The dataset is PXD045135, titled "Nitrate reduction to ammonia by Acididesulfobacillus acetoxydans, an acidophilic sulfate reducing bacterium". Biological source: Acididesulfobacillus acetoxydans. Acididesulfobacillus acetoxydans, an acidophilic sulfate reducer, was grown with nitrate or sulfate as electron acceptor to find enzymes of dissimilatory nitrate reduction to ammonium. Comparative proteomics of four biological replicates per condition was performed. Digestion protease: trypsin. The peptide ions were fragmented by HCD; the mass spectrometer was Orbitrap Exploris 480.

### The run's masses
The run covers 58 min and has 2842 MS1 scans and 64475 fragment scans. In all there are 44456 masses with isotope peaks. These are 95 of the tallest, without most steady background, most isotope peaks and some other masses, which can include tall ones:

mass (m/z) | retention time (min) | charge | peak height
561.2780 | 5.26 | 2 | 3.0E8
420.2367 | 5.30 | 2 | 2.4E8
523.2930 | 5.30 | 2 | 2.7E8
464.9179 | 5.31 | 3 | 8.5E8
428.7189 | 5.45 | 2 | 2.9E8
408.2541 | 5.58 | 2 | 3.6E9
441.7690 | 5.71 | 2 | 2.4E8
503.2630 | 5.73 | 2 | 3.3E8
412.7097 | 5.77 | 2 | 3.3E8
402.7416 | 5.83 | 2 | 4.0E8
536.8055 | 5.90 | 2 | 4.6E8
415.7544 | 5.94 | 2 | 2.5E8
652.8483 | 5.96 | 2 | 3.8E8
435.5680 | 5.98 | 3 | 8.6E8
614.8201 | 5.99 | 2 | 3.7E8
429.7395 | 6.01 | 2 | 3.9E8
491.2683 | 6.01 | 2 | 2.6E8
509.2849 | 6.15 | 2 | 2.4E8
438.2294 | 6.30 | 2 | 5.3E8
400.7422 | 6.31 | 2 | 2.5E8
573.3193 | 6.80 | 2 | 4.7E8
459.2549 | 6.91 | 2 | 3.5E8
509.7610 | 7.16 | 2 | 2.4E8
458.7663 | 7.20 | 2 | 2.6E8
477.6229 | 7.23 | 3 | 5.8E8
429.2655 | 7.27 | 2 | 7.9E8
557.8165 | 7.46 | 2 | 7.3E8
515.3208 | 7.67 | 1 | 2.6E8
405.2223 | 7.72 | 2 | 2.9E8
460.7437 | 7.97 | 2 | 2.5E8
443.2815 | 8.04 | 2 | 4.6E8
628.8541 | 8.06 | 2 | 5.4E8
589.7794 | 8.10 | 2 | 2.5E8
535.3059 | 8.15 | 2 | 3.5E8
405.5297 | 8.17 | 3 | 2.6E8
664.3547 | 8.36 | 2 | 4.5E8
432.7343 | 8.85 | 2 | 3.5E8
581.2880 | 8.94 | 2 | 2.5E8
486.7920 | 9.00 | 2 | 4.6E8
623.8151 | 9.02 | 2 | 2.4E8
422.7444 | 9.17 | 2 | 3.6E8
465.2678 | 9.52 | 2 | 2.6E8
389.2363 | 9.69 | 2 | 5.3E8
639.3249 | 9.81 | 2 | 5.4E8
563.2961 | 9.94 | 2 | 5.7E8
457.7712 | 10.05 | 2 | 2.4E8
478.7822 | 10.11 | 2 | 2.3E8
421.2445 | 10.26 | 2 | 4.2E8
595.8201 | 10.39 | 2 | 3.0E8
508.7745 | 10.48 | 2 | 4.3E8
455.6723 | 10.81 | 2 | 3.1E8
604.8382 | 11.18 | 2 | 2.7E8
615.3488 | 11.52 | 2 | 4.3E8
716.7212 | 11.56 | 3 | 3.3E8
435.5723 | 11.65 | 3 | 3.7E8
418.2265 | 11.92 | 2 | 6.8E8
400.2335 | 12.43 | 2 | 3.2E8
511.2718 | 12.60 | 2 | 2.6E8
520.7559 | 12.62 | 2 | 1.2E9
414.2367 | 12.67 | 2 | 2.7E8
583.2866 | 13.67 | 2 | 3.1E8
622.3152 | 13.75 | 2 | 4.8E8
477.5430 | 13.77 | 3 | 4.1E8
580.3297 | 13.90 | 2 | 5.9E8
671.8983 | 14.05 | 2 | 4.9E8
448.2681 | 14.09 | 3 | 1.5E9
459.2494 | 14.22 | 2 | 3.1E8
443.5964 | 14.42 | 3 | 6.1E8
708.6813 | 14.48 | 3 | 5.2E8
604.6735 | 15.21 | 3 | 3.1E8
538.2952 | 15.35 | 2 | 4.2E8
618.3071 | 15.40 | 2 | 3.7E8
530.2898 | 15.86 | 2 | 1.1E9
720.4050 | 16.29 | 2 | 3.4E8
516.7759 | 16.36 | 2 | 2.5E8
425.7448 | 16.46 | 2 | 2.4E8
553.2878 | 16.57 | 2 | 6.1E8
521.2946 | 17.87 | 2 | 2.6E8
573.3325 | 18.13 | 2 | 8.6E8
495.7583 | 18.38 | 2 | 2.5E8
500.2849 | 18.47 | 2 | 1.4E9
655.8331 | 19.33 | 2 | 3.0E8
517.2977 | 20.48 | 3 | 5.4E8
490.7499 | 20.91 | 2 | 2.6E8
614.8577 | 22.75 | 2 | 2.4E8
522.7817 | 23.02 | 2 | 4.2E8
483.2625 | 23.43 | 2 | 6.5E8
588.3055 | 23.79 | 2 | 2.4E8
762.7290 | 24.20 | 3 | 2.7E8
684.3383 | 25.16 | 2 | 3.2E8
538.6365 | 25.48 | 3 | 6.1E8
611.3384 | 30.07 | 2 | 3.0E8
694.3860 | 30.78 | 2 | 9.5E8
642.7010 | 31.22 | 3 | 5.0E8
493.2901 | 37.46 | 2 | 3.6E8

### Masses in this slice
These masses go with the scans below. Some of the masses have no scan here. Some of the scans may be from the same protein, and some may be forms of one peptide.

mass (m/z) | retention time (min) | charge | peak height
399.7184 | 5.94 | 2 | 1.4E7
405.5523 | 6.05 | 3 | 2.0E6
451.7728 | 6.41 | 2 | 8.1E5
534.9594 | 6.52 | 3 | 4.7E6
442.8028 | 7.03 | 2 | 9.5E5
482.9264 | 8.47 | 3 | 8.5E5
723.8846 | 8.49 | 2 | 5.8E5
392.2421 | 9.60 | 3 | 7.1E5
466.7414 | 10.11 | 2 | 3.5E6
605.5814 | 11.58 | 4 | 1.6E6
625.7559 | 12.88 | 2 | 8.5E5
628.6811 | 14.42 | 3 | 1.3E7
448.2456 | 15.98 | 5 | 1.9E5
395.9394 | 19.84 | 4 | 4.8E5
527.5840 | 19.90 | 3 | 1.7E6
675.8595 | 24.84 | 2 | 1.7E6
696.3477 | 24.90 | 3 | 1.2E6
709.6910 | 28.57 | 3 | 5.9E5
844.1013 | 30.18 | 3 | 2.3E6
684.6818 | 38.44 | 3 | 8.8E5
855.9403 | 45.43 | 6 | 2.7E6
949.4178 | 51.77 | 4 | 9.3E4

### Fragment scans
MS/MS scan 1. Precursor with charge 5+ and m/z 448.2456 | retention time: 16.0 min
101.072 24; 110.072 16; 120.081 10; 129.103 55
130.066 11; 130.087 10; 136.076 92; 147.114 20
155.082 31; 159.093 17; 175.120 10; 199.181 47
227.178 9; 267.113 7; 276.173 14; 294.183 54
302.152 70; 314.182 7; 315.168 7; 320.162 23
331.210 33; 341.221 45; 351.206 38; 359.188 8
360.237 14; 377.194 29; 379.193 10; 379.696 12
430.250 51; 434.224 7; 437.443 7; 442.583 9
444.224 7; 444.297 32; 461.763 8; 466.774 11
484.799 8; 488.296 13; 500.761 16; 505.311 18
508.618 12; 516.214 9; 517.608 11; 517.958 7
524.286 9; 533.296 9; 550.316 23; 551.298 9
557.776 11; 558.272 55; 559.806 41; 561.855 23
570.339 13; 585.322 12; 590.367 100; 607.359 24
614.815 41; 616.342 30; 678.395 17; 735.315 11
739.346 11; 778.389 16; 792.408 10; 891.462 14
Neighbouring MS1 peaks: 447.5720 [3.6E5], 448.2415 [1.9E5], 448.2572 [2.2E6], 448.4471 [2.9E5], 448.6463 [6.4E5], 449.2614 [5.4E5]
Marked peaks: none
Peptide: unidentified

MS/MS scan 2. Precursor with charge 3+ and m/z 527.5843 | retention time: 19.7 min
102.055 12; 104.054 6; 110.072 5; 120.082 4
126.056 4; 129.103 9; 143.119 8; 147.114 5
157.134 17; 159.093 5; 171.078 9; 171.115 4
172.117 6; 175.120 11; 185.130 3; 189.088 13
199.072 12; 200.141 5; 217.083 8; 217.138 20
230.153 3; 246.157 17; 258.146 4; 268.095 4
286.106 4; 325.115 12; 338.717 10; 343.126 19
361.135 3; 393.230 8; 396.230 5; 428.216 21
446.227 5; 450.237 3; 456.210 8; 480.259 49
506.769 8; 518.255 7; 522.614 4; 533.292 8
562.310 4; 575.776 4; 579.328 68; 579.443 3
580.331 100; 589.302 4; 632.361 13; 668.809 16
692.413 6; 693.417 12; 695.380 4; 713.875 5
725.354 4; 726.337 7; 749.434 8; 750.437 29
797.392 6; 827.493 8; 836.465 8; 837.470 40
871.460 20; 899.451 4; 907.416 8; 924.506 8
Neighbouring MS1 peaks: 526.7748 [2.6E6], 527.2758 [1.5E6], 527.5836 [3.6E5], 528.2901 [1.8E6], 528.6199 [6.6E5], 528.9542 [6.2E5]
Marked peaks: y1 +R (175.12), y2 +A (246.16), y5 +LDD (589.30), y7 +AH (797.39), y9²⁺ +TH (518.26), y10²⁺ +D (575.78), y11²⁺ +W (668.81), y12²⁺ +I (725.35), a2 (217.14), imm. M (104.05), imm. H (110.07), imm. W (159.09)
Peptide: MIWDTHAHLDDAR
How sure: 0.90
Next best: none found
Likely co-fragmented peptide: ESSGIVSFAR [z=2] - b2 (217.08), b4 (361.14), y4 (480.26), y5 (579.33), y6 (692.41), y7 (749.43), y8 (836.47)

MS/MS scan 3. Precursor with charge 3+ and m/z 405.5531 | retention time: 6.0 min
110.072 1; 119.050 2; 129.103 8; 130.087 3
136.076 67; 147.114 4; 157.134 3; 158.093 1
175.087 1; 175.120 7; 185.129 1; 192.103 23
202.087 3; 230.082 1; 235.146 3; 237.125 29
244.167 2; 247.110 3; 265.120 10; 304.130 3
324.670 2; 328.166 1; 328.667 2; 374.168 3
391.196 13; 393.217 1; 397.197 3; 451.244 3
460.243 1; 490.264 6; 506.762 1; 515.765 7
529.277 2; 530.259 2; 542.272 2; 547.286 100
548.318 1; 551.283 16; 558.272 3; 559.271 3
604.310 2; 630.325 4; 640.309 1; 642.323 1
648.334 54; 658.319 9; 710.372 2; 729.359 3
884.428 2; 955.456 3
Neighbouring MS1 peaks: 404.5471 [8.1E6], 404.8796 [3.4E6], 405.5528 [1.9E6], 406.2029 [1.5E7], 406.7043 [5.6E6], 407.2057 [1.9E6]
Marked peaks: y1 +K (147.11), y4 +SPE (460.24), y8²⁺ (451.24), y9²⁺ +E (515.77), y10²⁺ +A (551.28), b2 +LA (185.13), y1-H2O (129.10), y1-NH3 (130.09), y9-H2O²⁺ (506.76), a2 (157.13)
Peptide: LAEVRGESPEK
How sure: 0.90
Next best: none found
Likely co-fragmented peptide: YTGVSER [z=2] - y1 (175.12), b2 (265.12), y3 (391.20), y4 (490.26), y5 (547.29), y6 (648.33)

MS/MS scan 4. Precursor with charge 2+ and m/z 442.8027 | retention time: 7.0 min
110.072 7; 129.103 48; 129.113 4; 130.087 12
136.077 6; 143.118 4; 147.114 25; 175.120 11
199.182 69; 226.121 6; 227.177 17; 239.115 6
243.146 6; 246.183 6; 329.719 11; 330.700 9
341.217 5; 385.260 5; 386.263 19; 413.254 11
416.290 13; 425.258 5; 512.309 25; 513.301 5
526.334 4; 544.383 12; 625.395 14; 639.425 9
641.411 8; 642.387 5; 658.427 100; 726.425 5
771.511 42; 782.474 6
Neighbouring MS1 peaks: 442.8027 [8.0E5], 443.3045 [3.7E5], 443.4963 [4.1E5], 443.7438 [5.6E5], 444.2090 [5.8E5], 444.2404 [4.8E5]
Marked peaks: y1 +K (147.11), y2 +V (246.18), y4 +GL (416.29), y5 +K (544.38), y6 +N (658.43), y6²⁺ (329.72), y7 +I (771.51), y7²⁺ (386.26), b2 +II (227.18), b3 +N (341.22), b5 +KG (526.33), b6 +L (639.43), y1-H2O (129.10), y1-NH3 (130.09), y6-NH3 (641.41), a2 (199.18), internal NK (243.15), internal INKG (413.25)
Peptide: IINKGLVK
How sure: 0.99
Next best: none found

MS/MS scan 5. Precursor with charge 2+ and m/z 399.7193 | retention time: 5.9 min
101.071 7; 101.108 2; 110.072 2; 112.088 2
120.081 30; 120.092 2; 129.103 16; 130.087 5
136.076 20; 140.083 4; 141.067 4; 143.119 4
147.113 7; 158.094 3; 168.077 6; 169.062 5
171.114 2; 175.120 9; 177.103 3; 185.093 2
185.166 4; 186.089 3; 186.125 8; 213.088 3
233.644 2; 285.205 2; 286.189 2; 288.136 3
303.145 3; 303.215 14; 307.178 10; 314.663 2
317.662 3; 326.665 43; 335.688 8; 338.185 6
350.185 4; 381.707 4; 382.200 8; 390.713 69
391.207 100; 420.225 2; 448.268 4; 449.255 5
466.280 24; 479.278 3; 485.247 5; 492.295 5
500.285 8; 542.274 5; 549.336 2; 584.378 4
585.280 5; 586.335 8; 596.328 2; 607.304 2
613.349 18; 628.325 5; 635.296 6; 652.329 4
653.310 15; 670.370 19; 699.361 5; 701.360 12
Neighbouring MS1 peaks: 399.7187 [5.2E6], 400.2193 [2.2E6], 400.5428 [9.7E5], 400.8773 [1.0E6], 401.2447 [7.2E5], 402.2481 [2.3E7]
Marked peaks: y1 +K (147.11), y3 +WS (420.23), y5 +AH (628.33), y5²⁺ (314.66), y6 +A (699.36), y6²⁺ (350.19), b2 +VA (171.11), b6 (652.33), b6²⁺ (326.67), y1-H2O (129.10), y1-NH3 (130.09), b6-H2O²⁺ (317.66), a2 (143.12), p-H2O²⁺ (390.71), p-NH3²⁺ (391.21), imm. K (101.11), imm. H (110.07)
Peptide: VAAHWSK
How sure: 0.65
Next best: anything else (0.35)

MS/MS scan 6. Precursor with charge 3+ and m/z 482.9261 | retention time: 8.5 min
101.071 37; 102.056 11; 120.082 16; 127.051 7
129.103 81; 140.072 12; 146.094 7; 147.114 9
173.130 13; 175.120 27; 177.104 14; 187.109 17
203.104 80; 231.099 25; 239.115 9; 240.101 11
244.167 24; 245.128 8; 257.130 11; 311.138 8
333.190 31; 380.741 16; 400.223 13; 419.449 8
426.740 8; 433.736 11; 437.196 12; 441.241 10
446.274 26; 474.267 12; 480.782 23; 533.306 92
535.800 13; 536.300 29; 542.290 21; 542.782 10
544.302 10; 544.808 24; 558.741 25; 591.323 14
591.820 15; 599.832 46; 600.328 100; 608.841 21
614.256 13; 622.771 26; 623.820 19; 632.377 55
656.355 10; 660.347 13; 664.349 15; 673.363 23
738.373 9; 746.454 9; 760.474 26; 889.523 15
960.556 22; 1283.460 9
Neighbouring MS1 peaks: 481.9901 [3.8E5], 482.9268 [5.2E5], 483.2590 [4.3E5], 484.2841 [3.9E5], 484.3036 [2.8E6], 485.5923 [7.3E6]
Marked peaks: y1 +R (175.12), y3 +AS (333.19), y4 +L (446.27), y5 +S (533.31), y6 +V (632.38), y7 +K (760.47), y7²⁺ (380.74), y8 +E (889.52), y9 +A (960.56), y9²⁺ (480.78), y10²⁺ +Q (544.81), y11²⁺ +Q (608.84), y12²⁺ +E (673.36), b2 +TE (231.10), y2-NH3 (245.13), y10-H2O²⁺ (535.80), y10-NH3²⁺ (536.30), y11-H2O²⁺ (599.83), y11-NH3²⁺ (600.33), y12-H2O²⁺ (664.35), a2 (203.10), internal VS (187.11), imm. Q (101.07), imm. E (102.06)
Peptide: TEQQAEKVSLASR
How sure: 0.99
Next best: none found

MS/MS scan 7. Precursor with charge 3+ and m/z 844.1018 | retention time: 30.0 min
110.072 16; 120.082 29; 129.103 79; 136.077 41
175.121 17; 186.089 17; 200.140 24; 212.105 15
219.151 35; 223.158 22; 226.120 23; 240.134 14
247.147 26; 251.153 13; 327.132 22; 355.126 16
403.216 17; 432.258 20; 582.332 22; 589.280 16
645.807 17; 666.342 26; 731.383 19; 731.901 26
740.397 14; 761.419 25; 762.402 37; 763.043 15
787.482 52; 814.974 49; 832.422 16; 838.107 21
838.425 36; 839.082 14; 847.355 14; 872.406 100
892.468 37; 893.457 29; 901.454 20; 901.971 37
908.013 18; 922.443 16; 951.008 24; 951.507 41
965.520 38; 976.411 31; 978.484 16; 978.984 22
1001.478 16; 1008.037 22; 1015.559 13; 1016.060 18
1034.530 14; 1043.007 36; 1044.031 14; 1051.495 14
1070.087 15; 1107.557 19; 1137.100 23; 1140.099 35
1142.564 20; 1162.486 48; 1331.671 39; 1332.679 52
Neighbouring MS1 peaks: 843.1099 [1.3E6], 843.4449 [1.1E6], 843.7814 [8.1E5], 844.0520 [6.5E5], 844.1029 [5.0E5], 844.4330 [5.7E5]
Marked peaks: y1 +R (175.12), y3 +MP (403.22), y5 +GE (589.28), y7 +EE (847.36), y8 +E (976.41), y9 +W (1162.49), y10²⁺ +K (645.81), y14²⁺ (872.41), y16²⁺ +LV (978.48), y17²⁺ +E (1043.01), y19²⁺ +AK (1142.56), b2 +FV (247.15), b7 (787.48), a2 (219.15), p-H2O³⁺ (838.11), p-NH3³⁺ (838.43), internal PQVEK (582.33), imm. F (120.08), y16²⁺ iso1 (978.98)
Peptide: FVAKELVPQVEKWEEEGEMPR
How sure: 0.99
Next best: none found

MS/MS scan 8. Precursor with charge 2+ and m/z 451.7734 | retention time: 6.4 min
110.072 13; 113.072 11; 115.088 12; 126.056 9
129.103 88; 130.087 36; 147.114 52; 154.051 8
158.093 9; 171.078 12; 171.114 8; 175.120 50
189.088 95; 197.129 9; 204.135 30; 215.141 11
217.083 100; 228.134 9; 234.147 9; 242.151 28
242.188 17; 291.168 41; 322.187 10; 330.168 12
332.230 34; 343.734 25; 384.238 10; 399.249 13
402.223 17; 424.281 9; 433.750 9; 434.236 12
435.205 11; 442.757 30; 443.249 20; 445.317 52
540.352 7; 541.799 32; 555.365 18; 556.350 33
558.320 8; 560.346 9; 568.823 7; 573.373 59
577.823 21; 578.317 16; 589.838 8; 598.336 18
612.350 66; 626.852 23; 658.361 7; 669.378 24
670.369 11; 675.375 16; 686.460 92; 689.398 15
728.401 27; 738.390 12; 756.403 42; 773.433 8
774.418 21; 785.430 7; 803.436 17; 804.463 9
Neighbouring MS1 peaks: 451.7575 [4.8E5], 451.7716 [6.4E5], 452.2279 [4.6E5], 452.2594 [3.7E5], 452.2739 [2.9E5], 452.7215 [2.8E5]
Marked peaks: y1 +K (147.11), y2 +G (204.14), y3 +K (332.23), y4 +L (445.32), y5 +Q (573.37), y6 +I (686.46), y6²⁺ (343.73), b2 +SE (217.08), b3 +I (330.17), y1-H2O (129.10), y1-NH3 (130.09), y5-NH3 (556.35), y7-H2O²⁺ (399.25), a2 (189.09), internal IQ (242.15), internal LK (242.19)
Peptide: SEIQLKGK
How sure: 0.99
Next best: none found

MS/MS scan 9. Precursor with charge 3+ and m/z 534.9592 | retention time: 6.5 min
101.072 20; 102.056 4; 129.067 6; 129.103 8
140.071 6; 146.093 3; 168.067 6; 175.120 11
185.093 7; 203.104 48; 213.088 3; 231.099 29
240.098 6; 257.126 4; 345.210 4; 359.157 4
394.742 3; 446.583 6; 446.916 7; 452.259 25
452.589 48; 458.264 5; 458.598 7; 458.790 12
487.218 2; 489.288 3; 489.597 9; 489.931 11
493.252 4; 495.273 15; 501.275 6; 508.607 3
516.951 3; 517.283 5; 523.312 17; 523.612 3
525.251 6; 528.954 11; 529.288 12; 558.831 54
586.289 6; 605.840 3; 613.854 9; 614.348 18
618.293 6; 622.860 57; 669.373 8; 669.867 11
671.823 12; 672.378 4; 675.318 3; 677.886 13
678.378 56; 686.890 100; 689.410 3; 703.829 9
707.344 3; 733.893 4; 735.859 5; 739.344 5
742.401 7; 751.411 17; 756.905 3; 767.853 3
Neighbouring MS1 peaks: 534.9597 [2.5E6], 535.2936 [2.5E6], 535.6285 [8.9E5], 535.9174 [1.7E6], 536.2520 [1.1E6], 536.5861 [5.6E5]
Relative to scan 6, this peptide measures about 156.10 Da heavier. Recurring here: that scan's b2 and y1. Moved by the same mass, divided by the ion's charge: scan 6's y3 to 489.29 (y4 here), y5 to 689.41 (y6 here), y7²⁺ to 458.79 (y8²⁺ here), y9²⁺ to 558.83 (y10²⁺ here), y10²⁺ to 622.86 (y11²⁺ here).
Marked peaks: y1 +R (175.12), y4 +ASR (489.29), y6 +SL (689.41), y6²⁺ (345.21), y7²⁺ +V (394.74), y8²⁺ +K (458.79), y9²⁺ +E (523.31), y10²⁺ +A (558.83), y11²⁺ +Q (622.86), y12²⁺ +Q (686.89), y12³⁺ (458.26), y13²⁺ +E (751.41), y13³⁺ (501.28), b2 +TE (231.10), b3 +Q (359.16), b4 +Q (487.22), y6-NH3 (672.38), y11-H2O²⁺ (613.85), y11-NH3²⁺ (614.35), y12-H2O²⁺ (677.89), y12-NH3²⁺ (678.38), y13-H2O²⁺ (742.40), b2-H2O (213.09), a2 (203.10), p-H2O³⁺ (528.95), p-NH3³⁺ (529.29), internal QQ (257.13), imm. Q (101.07), imm. E (102.06), y12³⁺ iso1 (458.60)
Peptide: TEQQAEKVSLASRR
How sure: 0.99
Next best: none found

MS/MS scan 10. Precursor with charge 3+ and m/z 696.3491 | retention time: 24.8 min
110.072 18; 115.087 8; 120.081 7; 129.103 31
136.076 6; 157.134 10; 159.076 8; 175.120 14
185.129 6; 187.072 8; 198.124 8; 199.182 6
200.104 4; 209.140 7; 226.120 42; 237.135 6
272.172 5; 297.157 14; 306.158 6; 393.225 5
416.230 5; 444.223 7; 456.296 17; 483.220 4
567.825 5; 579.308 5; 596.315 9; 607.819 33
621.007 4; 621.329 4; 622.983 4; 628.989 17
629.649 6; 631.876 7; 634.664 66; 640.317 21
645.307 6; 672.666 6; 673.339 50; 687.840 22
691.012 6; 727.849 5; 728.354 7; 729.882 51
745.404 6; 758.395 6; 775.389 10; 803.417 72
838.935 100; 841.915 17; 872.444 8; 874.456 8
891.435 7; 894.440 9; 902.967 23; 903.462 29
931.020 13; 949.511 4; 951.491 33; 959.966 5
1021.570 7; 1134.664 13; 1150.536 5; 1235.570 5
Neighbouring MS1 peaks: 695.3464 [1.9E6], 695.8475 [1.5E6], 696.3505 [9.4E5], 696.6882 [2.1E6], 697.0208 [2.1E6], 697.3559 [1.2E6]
Marked peaks: y1 +R (175.12), y3 +FA (393.23), y5 +HD (645.31), y6 +L (758.40), y7 +N (872.44), y12²⁺ (727.85), y14²⁺ +DI (841.92), y15²⁺ +V (891.44), y16²⁺ +H (959.97), y16³⁺ (640.32), y17³⁺ +P (672.67), b3 +APH (306.16), y10-NH3 (1150.54), y13-H2O²⁺ (775.39), imm. H (110.07), imm. F (120.08), y12²⁺ iso1 (728.35)
Peptide: APHVDIWTGTHNLHDFAR
How sure: 0.90
Next best: none found

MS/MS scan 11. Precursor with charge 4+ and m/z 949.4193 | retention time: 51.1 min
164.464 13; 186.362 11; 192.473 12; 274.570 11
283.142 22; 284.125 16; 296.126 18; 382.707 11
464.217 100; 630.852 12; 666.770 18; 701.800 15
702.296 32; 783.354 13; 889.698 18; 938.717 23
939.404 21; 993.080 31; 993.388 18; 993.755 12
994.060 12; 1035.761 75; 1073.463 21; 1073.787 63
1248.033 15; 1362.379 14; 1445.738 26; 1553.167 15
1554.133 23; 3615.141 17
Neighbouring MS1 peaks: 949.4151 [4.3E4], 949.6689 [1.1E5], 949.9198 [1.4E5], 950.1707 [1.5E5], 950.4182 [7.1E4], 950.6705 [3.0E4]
Marked peaks: none
Peptide: no peptide assigned

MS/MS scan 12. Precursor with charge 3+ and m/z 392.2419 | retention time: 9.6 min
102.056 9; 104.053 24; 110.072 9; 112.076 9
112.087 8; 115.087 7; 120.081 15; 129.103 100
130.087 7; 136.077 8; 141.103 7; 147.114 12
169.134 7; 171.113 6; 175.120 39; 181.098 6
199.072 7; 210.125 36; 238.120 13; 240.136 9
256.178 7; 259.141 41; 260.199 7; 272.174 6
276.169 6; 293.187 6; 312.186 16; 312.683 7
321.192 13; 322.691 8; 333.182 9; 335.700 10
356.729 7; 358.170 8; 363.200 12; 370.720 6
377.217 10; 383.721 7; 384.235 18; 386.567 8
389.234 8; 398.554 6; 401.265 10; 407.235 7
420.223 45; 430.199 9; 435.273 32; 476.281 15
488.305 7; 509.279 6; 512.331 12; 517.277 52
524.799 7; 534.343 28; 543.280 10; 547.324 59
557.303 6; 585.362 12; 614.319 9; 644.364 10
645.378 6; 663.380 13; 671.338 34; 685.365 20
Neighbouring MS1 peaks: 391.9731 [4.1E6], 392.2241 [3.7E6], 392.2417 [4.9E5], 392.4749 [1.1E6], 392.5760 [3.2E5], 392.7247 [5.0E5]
Marked peaks: y1 +R (175.12), y3 +FI (435.27), y4 +V (534.34), y5 +E (663.38), b2 +RV (256.18), b3 +Q (384.24), b4 +K (512.33), b5²⁺ +E (321.19), b6²⁺ +V (370.72), y5-H2O (645.38), b5-H2O²⁺ (312.19), p-NH3³⁺ (386.57), imm. E (102.06), imm. R-NH3 (112.09), imm. F (120.08)
Peptide: RVQKEVFIR
How sure: 0.99
Next best: none found

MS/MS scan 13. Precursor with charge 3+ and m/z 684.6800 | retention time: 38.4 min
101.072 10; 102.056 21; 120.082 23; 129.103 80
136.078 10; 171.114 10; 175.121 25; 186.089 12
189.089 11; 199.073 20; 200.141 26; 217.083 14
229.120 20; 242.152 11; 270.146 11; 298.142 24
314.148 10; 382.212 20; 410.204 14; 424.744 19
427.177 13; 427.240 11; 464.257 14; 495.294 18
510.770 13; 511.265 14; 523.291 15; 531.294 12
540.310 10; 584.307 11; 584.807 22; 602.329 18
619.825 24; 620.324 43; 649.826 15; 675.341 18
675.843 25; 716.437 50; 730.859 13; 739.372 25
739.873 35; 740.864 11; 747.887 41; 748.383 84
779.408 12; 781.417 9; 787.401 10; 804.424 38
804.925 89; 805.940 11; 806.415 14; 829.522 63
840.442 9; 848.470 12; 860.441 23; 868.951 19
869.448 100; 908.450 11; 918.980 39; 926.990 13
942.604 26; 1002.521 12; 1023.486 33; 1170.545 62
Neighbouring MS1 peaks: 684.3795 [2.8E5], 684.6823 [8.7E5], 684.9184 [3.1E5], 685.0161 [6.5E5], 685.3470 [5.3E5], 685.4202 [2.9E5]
Marked peaks: y1 +R (175.12), y7 (848.47), y7²⁺ (424.74), y9²⁺ +GD (510.77), y10²⁺ +F (584.31), y11²⁺ +A (619.83), y13²⁺ +QQ (747.89), y14²⁺ +L (804.42), y15²⁺ +E (868.95), b2 +ES (217.08), y9-H2O (1002.52), y12-NH3²⁺ (675.34), y13-NH3²⁺ (739.37), y15-NH3²⁺ (860.44), b2-H2O (199.07), b3-H2O (298.14), b4-H2O (427.18), a1 (102.06), a2 (189.09), imm. Q (101.07), imm. F (120.08), y12-NH3²⁺ iso1 (675.84), y13-NH3²⁺ iso1 (739.87)
Peptide: ESVELQQAFGDMVSSLRR
How sure: 0.99
Next best: none found
Likely co-fragmented peptide: LGANAILGVSLAAAK [z=2] - b2 (171.11), b3 (242.15), y8 (716.44), y9 (829.52), y10 (942.60)

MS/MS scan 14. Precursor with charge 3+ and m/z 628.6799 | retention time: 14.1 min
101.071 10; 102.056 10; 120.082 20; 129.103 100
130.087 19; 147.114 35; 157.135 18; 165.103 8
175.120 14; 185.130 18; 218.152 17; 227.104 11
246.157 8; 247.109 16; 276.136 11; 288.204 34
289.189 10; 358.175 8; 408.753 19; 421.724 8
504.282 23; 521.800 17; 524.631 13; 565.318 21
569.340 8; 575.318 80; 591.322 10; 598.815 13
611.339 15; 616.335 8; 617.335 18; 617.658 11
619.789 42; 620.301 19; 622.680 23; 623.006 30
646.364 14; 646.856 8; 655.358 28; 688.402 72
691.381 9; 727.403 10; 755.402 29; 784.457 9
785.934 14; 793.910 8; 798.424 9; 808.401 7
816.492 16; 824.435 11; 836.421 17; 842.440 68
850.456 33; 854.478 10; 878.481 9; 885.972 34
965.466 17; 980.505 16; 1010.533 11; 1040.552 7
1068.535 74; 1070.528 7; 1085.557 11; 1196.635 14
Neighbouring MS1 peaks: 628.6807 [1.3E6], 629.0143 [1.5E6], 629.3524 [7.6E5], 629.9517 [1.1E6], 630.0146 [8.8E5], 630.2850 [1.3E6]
Against scan 3, the neutral mass is about 669.38 Da heavier. Recurring here: that scan's b2 and y1. Shifted by that mass, divided by the ion's charge: scan 3's y8²⁺ to 785.93 (y15²⁺ here), y9²⁺ to 850.46 (y16²⁺ here), y10²⁺ to 885.97 (y17²⁺ here).
Marked peaks: y1 +K (147.11), y2 +A (218.15), y3 +A (289.19), y5 +SQ (504.28), y6 +A (575.32), y7 +I (688.40), y8 +K (816.49), y8²⁺ (408.75), y10²⁺ +PE (521.80), y11²⁺ +S (565.32), y15²⁺ (785.93), y16²⁺ +E (850.46), y17²⁺ +A (885.97), b2 +LA (185.13), b5 +EVR (569.34), b7 +GE (755.40), b8 +S (842.44), b8²⁺ (421.72), b10 +PE (1068.54), b11 +K (1196.64), b11²⁺ (598.82), b12²⁺ +I (655.36), b15²⁺ +ASQ (798.42), y1-H2O (129.10), y1-NH3 (130.09), y14-H2O²⁺ (727.40), b8-H2O (824.44), b12-H2O²⁺ (646.36), b12-NH3²⁺ (646.86), a2 (157.14), p-H2O³⁺ (622.68), p-NH3³⁺ (623.01), internal PE (227.10), internal ASQA (358.18), imm. Q (101.07), imm. E (102.06)
Peptide: LAEVRGESPEKIASQAAK
How sure: 0.99
Next best: none found

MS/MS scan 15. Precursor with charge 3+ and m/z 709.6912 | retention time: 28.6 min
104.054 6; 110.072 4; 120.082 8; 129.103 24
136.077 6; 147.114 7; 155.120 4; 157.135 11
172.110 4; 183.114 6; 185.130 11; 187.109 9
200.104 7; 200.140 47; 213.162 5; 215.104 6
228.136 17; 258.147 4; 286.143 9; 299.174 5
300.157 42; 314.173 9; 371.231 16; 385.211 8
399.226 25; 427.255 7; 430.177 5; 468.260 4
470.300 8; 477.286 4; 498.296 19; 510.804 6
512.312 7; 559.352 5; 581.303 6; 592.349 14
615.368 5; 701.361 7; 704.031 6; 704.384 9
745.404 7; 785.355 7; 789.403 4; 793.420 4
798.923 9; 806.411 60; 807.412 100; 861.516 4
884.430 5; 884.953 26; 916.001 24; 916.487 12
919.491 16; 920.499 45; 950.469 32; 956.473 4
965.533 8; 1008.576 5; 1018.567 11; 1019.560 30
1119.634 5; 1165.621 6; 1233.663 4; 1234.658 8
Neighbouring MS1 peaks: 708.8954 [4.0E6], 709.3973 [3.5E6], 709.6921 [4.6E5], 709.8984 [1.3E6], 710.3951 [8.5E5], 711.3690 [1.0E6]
Marked peaks: y1 +K (147.11), y5 (559.35), y7 +AD (745.40), y10 +YEK (1165.62), y14²⁺ (798.92), y16²⁺ +GD (884.95), y17²⁺ +M (950.47), b2 +NL (228.14), y1-H2O (129.10), y2-H2O (258.15), y3-H2O (371.23), a2 (200.14), internal DGI (286.14), imm. M (104.05), imm. Y (136.08)
Peptide: NLMGDAMTKYEKADGILEK
How sure: 0.90
Next best: none found
Likely co-fragmented peptide: LADVVLPGASFAEK [z=2] - b2 (185.13), b3 (300.16), b4 (399.23), b5 (498.30), y8 (806.41), y9 (919.49), y10 (1018.57)

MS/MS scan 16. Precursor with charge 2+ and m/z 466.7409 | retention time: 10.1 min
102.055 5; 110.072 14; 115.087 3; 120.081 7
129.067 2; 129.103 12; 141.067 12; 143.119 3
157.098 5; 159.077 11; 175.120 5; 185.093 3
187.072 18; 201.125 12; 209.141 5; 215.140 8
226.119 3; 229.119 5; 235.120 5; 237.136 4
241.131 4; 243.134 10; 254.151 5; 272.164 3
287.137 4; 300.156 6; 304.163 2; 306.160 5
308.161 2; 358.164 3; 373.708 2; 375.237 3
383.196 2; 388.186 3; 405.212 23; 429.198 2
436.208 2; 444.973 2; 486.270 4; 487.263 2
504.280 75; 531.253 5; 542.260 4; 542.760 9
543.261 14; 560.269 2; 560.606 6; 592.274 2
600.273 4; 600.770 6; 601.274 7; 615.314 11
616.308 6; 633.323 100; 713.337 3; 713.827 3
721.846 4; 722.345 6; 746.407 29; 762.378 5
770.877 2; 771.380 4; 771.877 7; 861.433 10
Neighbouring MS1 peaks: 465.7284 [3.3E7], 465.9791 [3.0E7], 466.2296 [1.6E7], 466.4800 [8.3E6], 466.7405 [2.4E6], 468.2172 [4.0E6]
Marked peaks: y2 +RE (304.16), y3 +T (405.21), y4 +V (504.28), y5 +E (633.32), y6 +I (746.41), y6²⁺ (373.71), y7 +D (861.43), b2 +AD (187.07), b3 +I (300.16), b4 +E (429.20), y2-NH3 (287.14), y3-NH3 (388.19), y4-H2O (486.27), y5-H2O (615.31), y5-H2O²⁺ (308.16), a2 (159.08), a3 (272.16), internal VT (201.13), internal IE-CO (215.14), internal DI (229.12), internal IE (243.13), internal DIE (358.16), imm. E (102.06)
Peptide: ADIEVTRE
How sure: 0.99
Next best: none found

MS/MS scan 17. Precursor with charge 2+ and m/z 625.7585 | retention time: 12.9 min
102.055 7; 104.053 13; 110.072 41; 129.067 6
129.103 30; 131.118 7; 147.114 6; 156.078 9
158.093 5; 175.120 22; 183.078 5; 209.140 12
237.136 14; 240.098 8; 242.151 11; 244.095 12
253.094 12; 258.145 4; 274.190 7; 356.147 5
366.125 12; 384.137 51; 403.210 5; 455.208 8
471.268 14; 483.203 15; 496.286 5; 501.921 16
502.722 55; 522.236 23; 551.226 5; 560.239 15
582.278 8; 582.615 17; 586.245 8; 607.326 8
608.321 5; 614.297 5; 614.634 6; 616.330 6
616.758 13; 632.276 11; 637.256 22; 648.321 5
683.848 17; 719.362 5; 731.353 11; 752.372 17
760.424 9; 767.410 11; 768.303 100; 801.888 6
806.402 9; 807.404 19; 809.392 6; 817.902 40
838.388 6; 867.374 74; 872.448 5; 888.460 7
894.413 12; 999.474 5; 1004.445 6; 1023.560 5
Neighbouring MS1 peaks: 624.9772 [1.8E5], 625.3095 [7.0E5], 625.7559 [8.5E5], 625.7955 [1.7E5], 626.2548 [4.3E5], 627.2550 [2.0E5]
Marked peaks: y1 +R (175.12), y4 +EMS (522.24), y5 +D (637.26), y6 +M (768.30), y7 +V (867.37), y8 +H (1004.45), y8²⁺ (502.72), y9²⁺ +D (560.24), b3 +MDH (384.14), b4 +V (483.20), y1-NH3 (158.09), y9-H2O²⁺ (551.23), b3-H2O (366.13), a3 (356.15), a4 (455.21), p-H2O²⁺ (616.76), internal HV-CO (209.14), internal HV (237.14), internal DH (253.09), imm. E (102.06), imm. M (104.05), imm. H (110.07)
Peptide: MDHVMDEMSR
How sure: 0.99
Next best: none found

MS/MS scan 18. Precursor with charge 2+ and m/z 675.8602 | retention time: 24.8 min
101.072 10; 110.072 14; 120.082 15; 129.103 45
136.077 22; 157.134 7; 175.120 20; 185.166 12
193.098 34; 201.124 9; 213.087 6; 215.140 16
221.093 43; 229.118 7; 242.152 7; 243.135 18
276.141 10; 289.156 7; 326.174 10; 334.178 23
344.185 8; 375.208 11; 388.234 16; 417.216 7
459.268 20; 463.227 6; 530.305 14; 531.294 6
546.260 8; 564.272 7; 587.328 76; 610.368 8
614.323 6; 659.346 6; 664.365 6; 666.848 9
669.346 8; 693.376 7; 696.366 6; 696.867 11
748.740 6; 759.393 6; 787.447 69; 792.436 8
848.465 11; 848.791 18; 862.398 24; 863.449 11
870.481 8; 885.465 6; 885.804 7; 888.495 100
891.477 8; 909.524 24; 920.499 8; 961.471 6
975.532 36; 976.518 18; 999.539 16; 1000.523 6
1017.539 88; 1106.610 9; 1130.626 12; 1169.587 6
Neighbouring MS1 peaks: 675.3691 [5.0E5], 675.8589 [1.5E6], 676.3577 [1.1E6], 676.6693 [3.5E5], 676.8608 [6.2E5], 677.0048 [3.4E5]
Marked peaks: y1 +R (175.12), y4 +GGV (388.23), y5 +A (459.27), y6 +A (530.31), y7 +G (587.33), y9 +LS (787.45), y10 +T (888.50), y11 +E (1017.54), y12 +I (1130.63), b2 +GY (221.09), b3 +I (334.18), b4 +E (463.23), b5 +T (564.27), y10-H2O (870.48), y11-H2O (999.54), y11-NH3 (1000.52), b5-H2O (546.26), b6-H2O (659.35), a2 (193.10), p-H2O²⁺ (666.85), internal LS (201.12), internal TL (215.14), internal IE (243.14), internal IET-H2O (326.17), internal IET (344.19), imm. Y (136.08)
Peptide: GYIETLSGAAGGVR
How sure: 0.99
Next best: none found

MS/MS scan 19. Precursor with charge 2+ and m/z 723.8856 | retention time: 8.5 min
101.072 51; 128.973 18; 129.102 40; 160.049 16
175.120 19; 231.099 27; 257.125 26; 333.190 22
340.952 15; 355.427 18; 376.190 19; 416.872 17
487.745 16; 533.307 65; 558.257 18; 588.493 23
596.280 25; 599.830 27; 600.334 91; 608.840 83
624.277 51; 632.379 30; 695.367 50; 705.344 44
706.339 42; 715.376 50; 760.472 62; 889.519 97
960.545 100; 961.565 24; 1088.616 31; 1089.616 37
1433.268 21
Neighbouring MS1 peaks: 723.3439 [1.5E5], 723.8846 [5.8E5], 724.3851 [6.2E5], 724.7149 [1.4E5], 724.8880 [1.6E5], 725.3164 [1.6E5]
The same neutral mass as scan 6, at another charge and at about the same time. Shared peaks include that scan's y1, y3, y5, y6, y7, y8, y9 and y11²⁺.
Marked peaks: y1 +R (175.12), y3 +AS (333.19), y5 +SL (533.31), y6 +V (632.38), y7 +K (760.47), y8 +E (889.52), y9 +A (960.55), y10 +Q (1088.62), y11²⁺ +Q (608.84), b2 +TE (231.10), b5 +QQA (558.26), y11-H2O²⁺ (599.83), y11-NH3²⁺ (600.33), p-NH3²⁺ (715.38), internal QQ (257.13), imm. Q (101.07), y10 iso1 (1089.62)
Peptide: TEQQAEKVSLASR
How sure: 0.99
Next best: none found

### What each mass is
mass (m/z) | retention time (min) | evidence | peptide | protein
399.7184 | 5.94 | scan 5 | VAAHWSK (uncertain) | BON domain protein (A0A8S0Y300), if the peptide is right
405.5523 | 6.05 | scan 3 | LAEVRGESPEK | Tat-linked quality control protein TatD (A0A8S0WE54)
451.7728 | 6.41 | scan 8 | SEIQLKGK | BON domain protein (A0A8S0Y300)
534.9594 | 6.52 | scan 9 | TEQQAEKVSLASRR | Methyl-accepting chemotaxis (MCP) signaling domain protein (A0A8S0VVJ5)
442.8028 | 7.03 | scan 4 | IINKGLVK | threonine ammonia-lyase (A0A8S0XUL3)
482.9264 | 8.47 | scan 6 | TEQQAEKVSLASR | Methyl-accepting chemotaxis (MCP) signaling domain protein (A0A8S0VVJ5)
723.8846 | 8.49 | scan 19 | TEQQAEKVSLASR | Methyl-accepting chemotaxis (MCP) signaling domain protein (A0A8S0VVJ5)
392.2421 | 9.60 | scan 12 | RVQKEVFIR | Tat-linked quality control protein TatD (A0A8S0WE54)
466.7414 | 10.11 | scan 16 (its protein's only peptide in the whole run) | ADIEVTRE | Uncharacterized protein (A0A8S0XBU8) (rests on one peptide)
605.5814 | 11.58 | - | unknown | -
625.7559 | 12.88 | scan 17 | MDHVMDEMSR | Methyl-accepting chemotaxis (MCP) signaling domain protein (A0A8S0VVJ5)
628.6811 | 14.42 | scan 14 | LAEVRGESPEKIASQAAK | Tat-linked quality control protein TatD (A0A8S0WE54)
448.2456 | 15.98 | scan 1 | unknown | -
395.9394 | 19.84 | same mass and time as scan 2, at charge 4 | MIWDTHAHLDDAR | Tat-linked quality control protein TatD (A0A8S0WE54)
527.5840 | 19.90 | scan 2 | MIWDTHAHLDDAR | Tat-linked quality control protein TatD (A0A8S0WE54)
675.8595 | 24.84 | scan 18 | GYIETLSGAAGGVR | Phosphoribosyl transferase domain protein (A0A8S0W6J1)
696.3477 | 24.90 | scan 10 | APHVDIWTGTHNLHDFAR | miaB
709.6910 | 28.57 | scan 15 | NLMGDAMTKYEKADGILEK | Methyl-accepting chemotaxis (MCP) signaling domain protein (A0A8S0VVJ5)
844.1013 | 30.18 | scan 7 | FVAKELVPQVEKWEEEGEMPR | Acyl-CoA dehydrogenase/oxidase C-terminal (A0A8S0WFR7)
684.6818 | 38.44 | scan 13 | ESVELQQAFGDMVSSLRR | Methyl-accepting chemotaxis (MCP) signaling domain protein (A0A8S0VVJ5)
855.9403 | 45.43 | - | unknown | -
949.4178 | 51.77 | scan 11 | unknown | -

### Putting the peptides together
- Scans 2, 3, 12 and 14: 4 peptides of Tat-linked quality control protein TatD (DEACI_0506, A0A8S0WE54). These scans cover residues 1-13, 105-113 and 228-245 of its 258 residues.
- Scans 6, 9, 13, 15, 17 and 19: 5 peptides of Methyl-accepting chemotaxis (MCP) signaling domain protein (DEACI_0269, A0A8S0VVJ5). These scans cover residues 150-168, 251-268 and 326-349 of its 576 residues.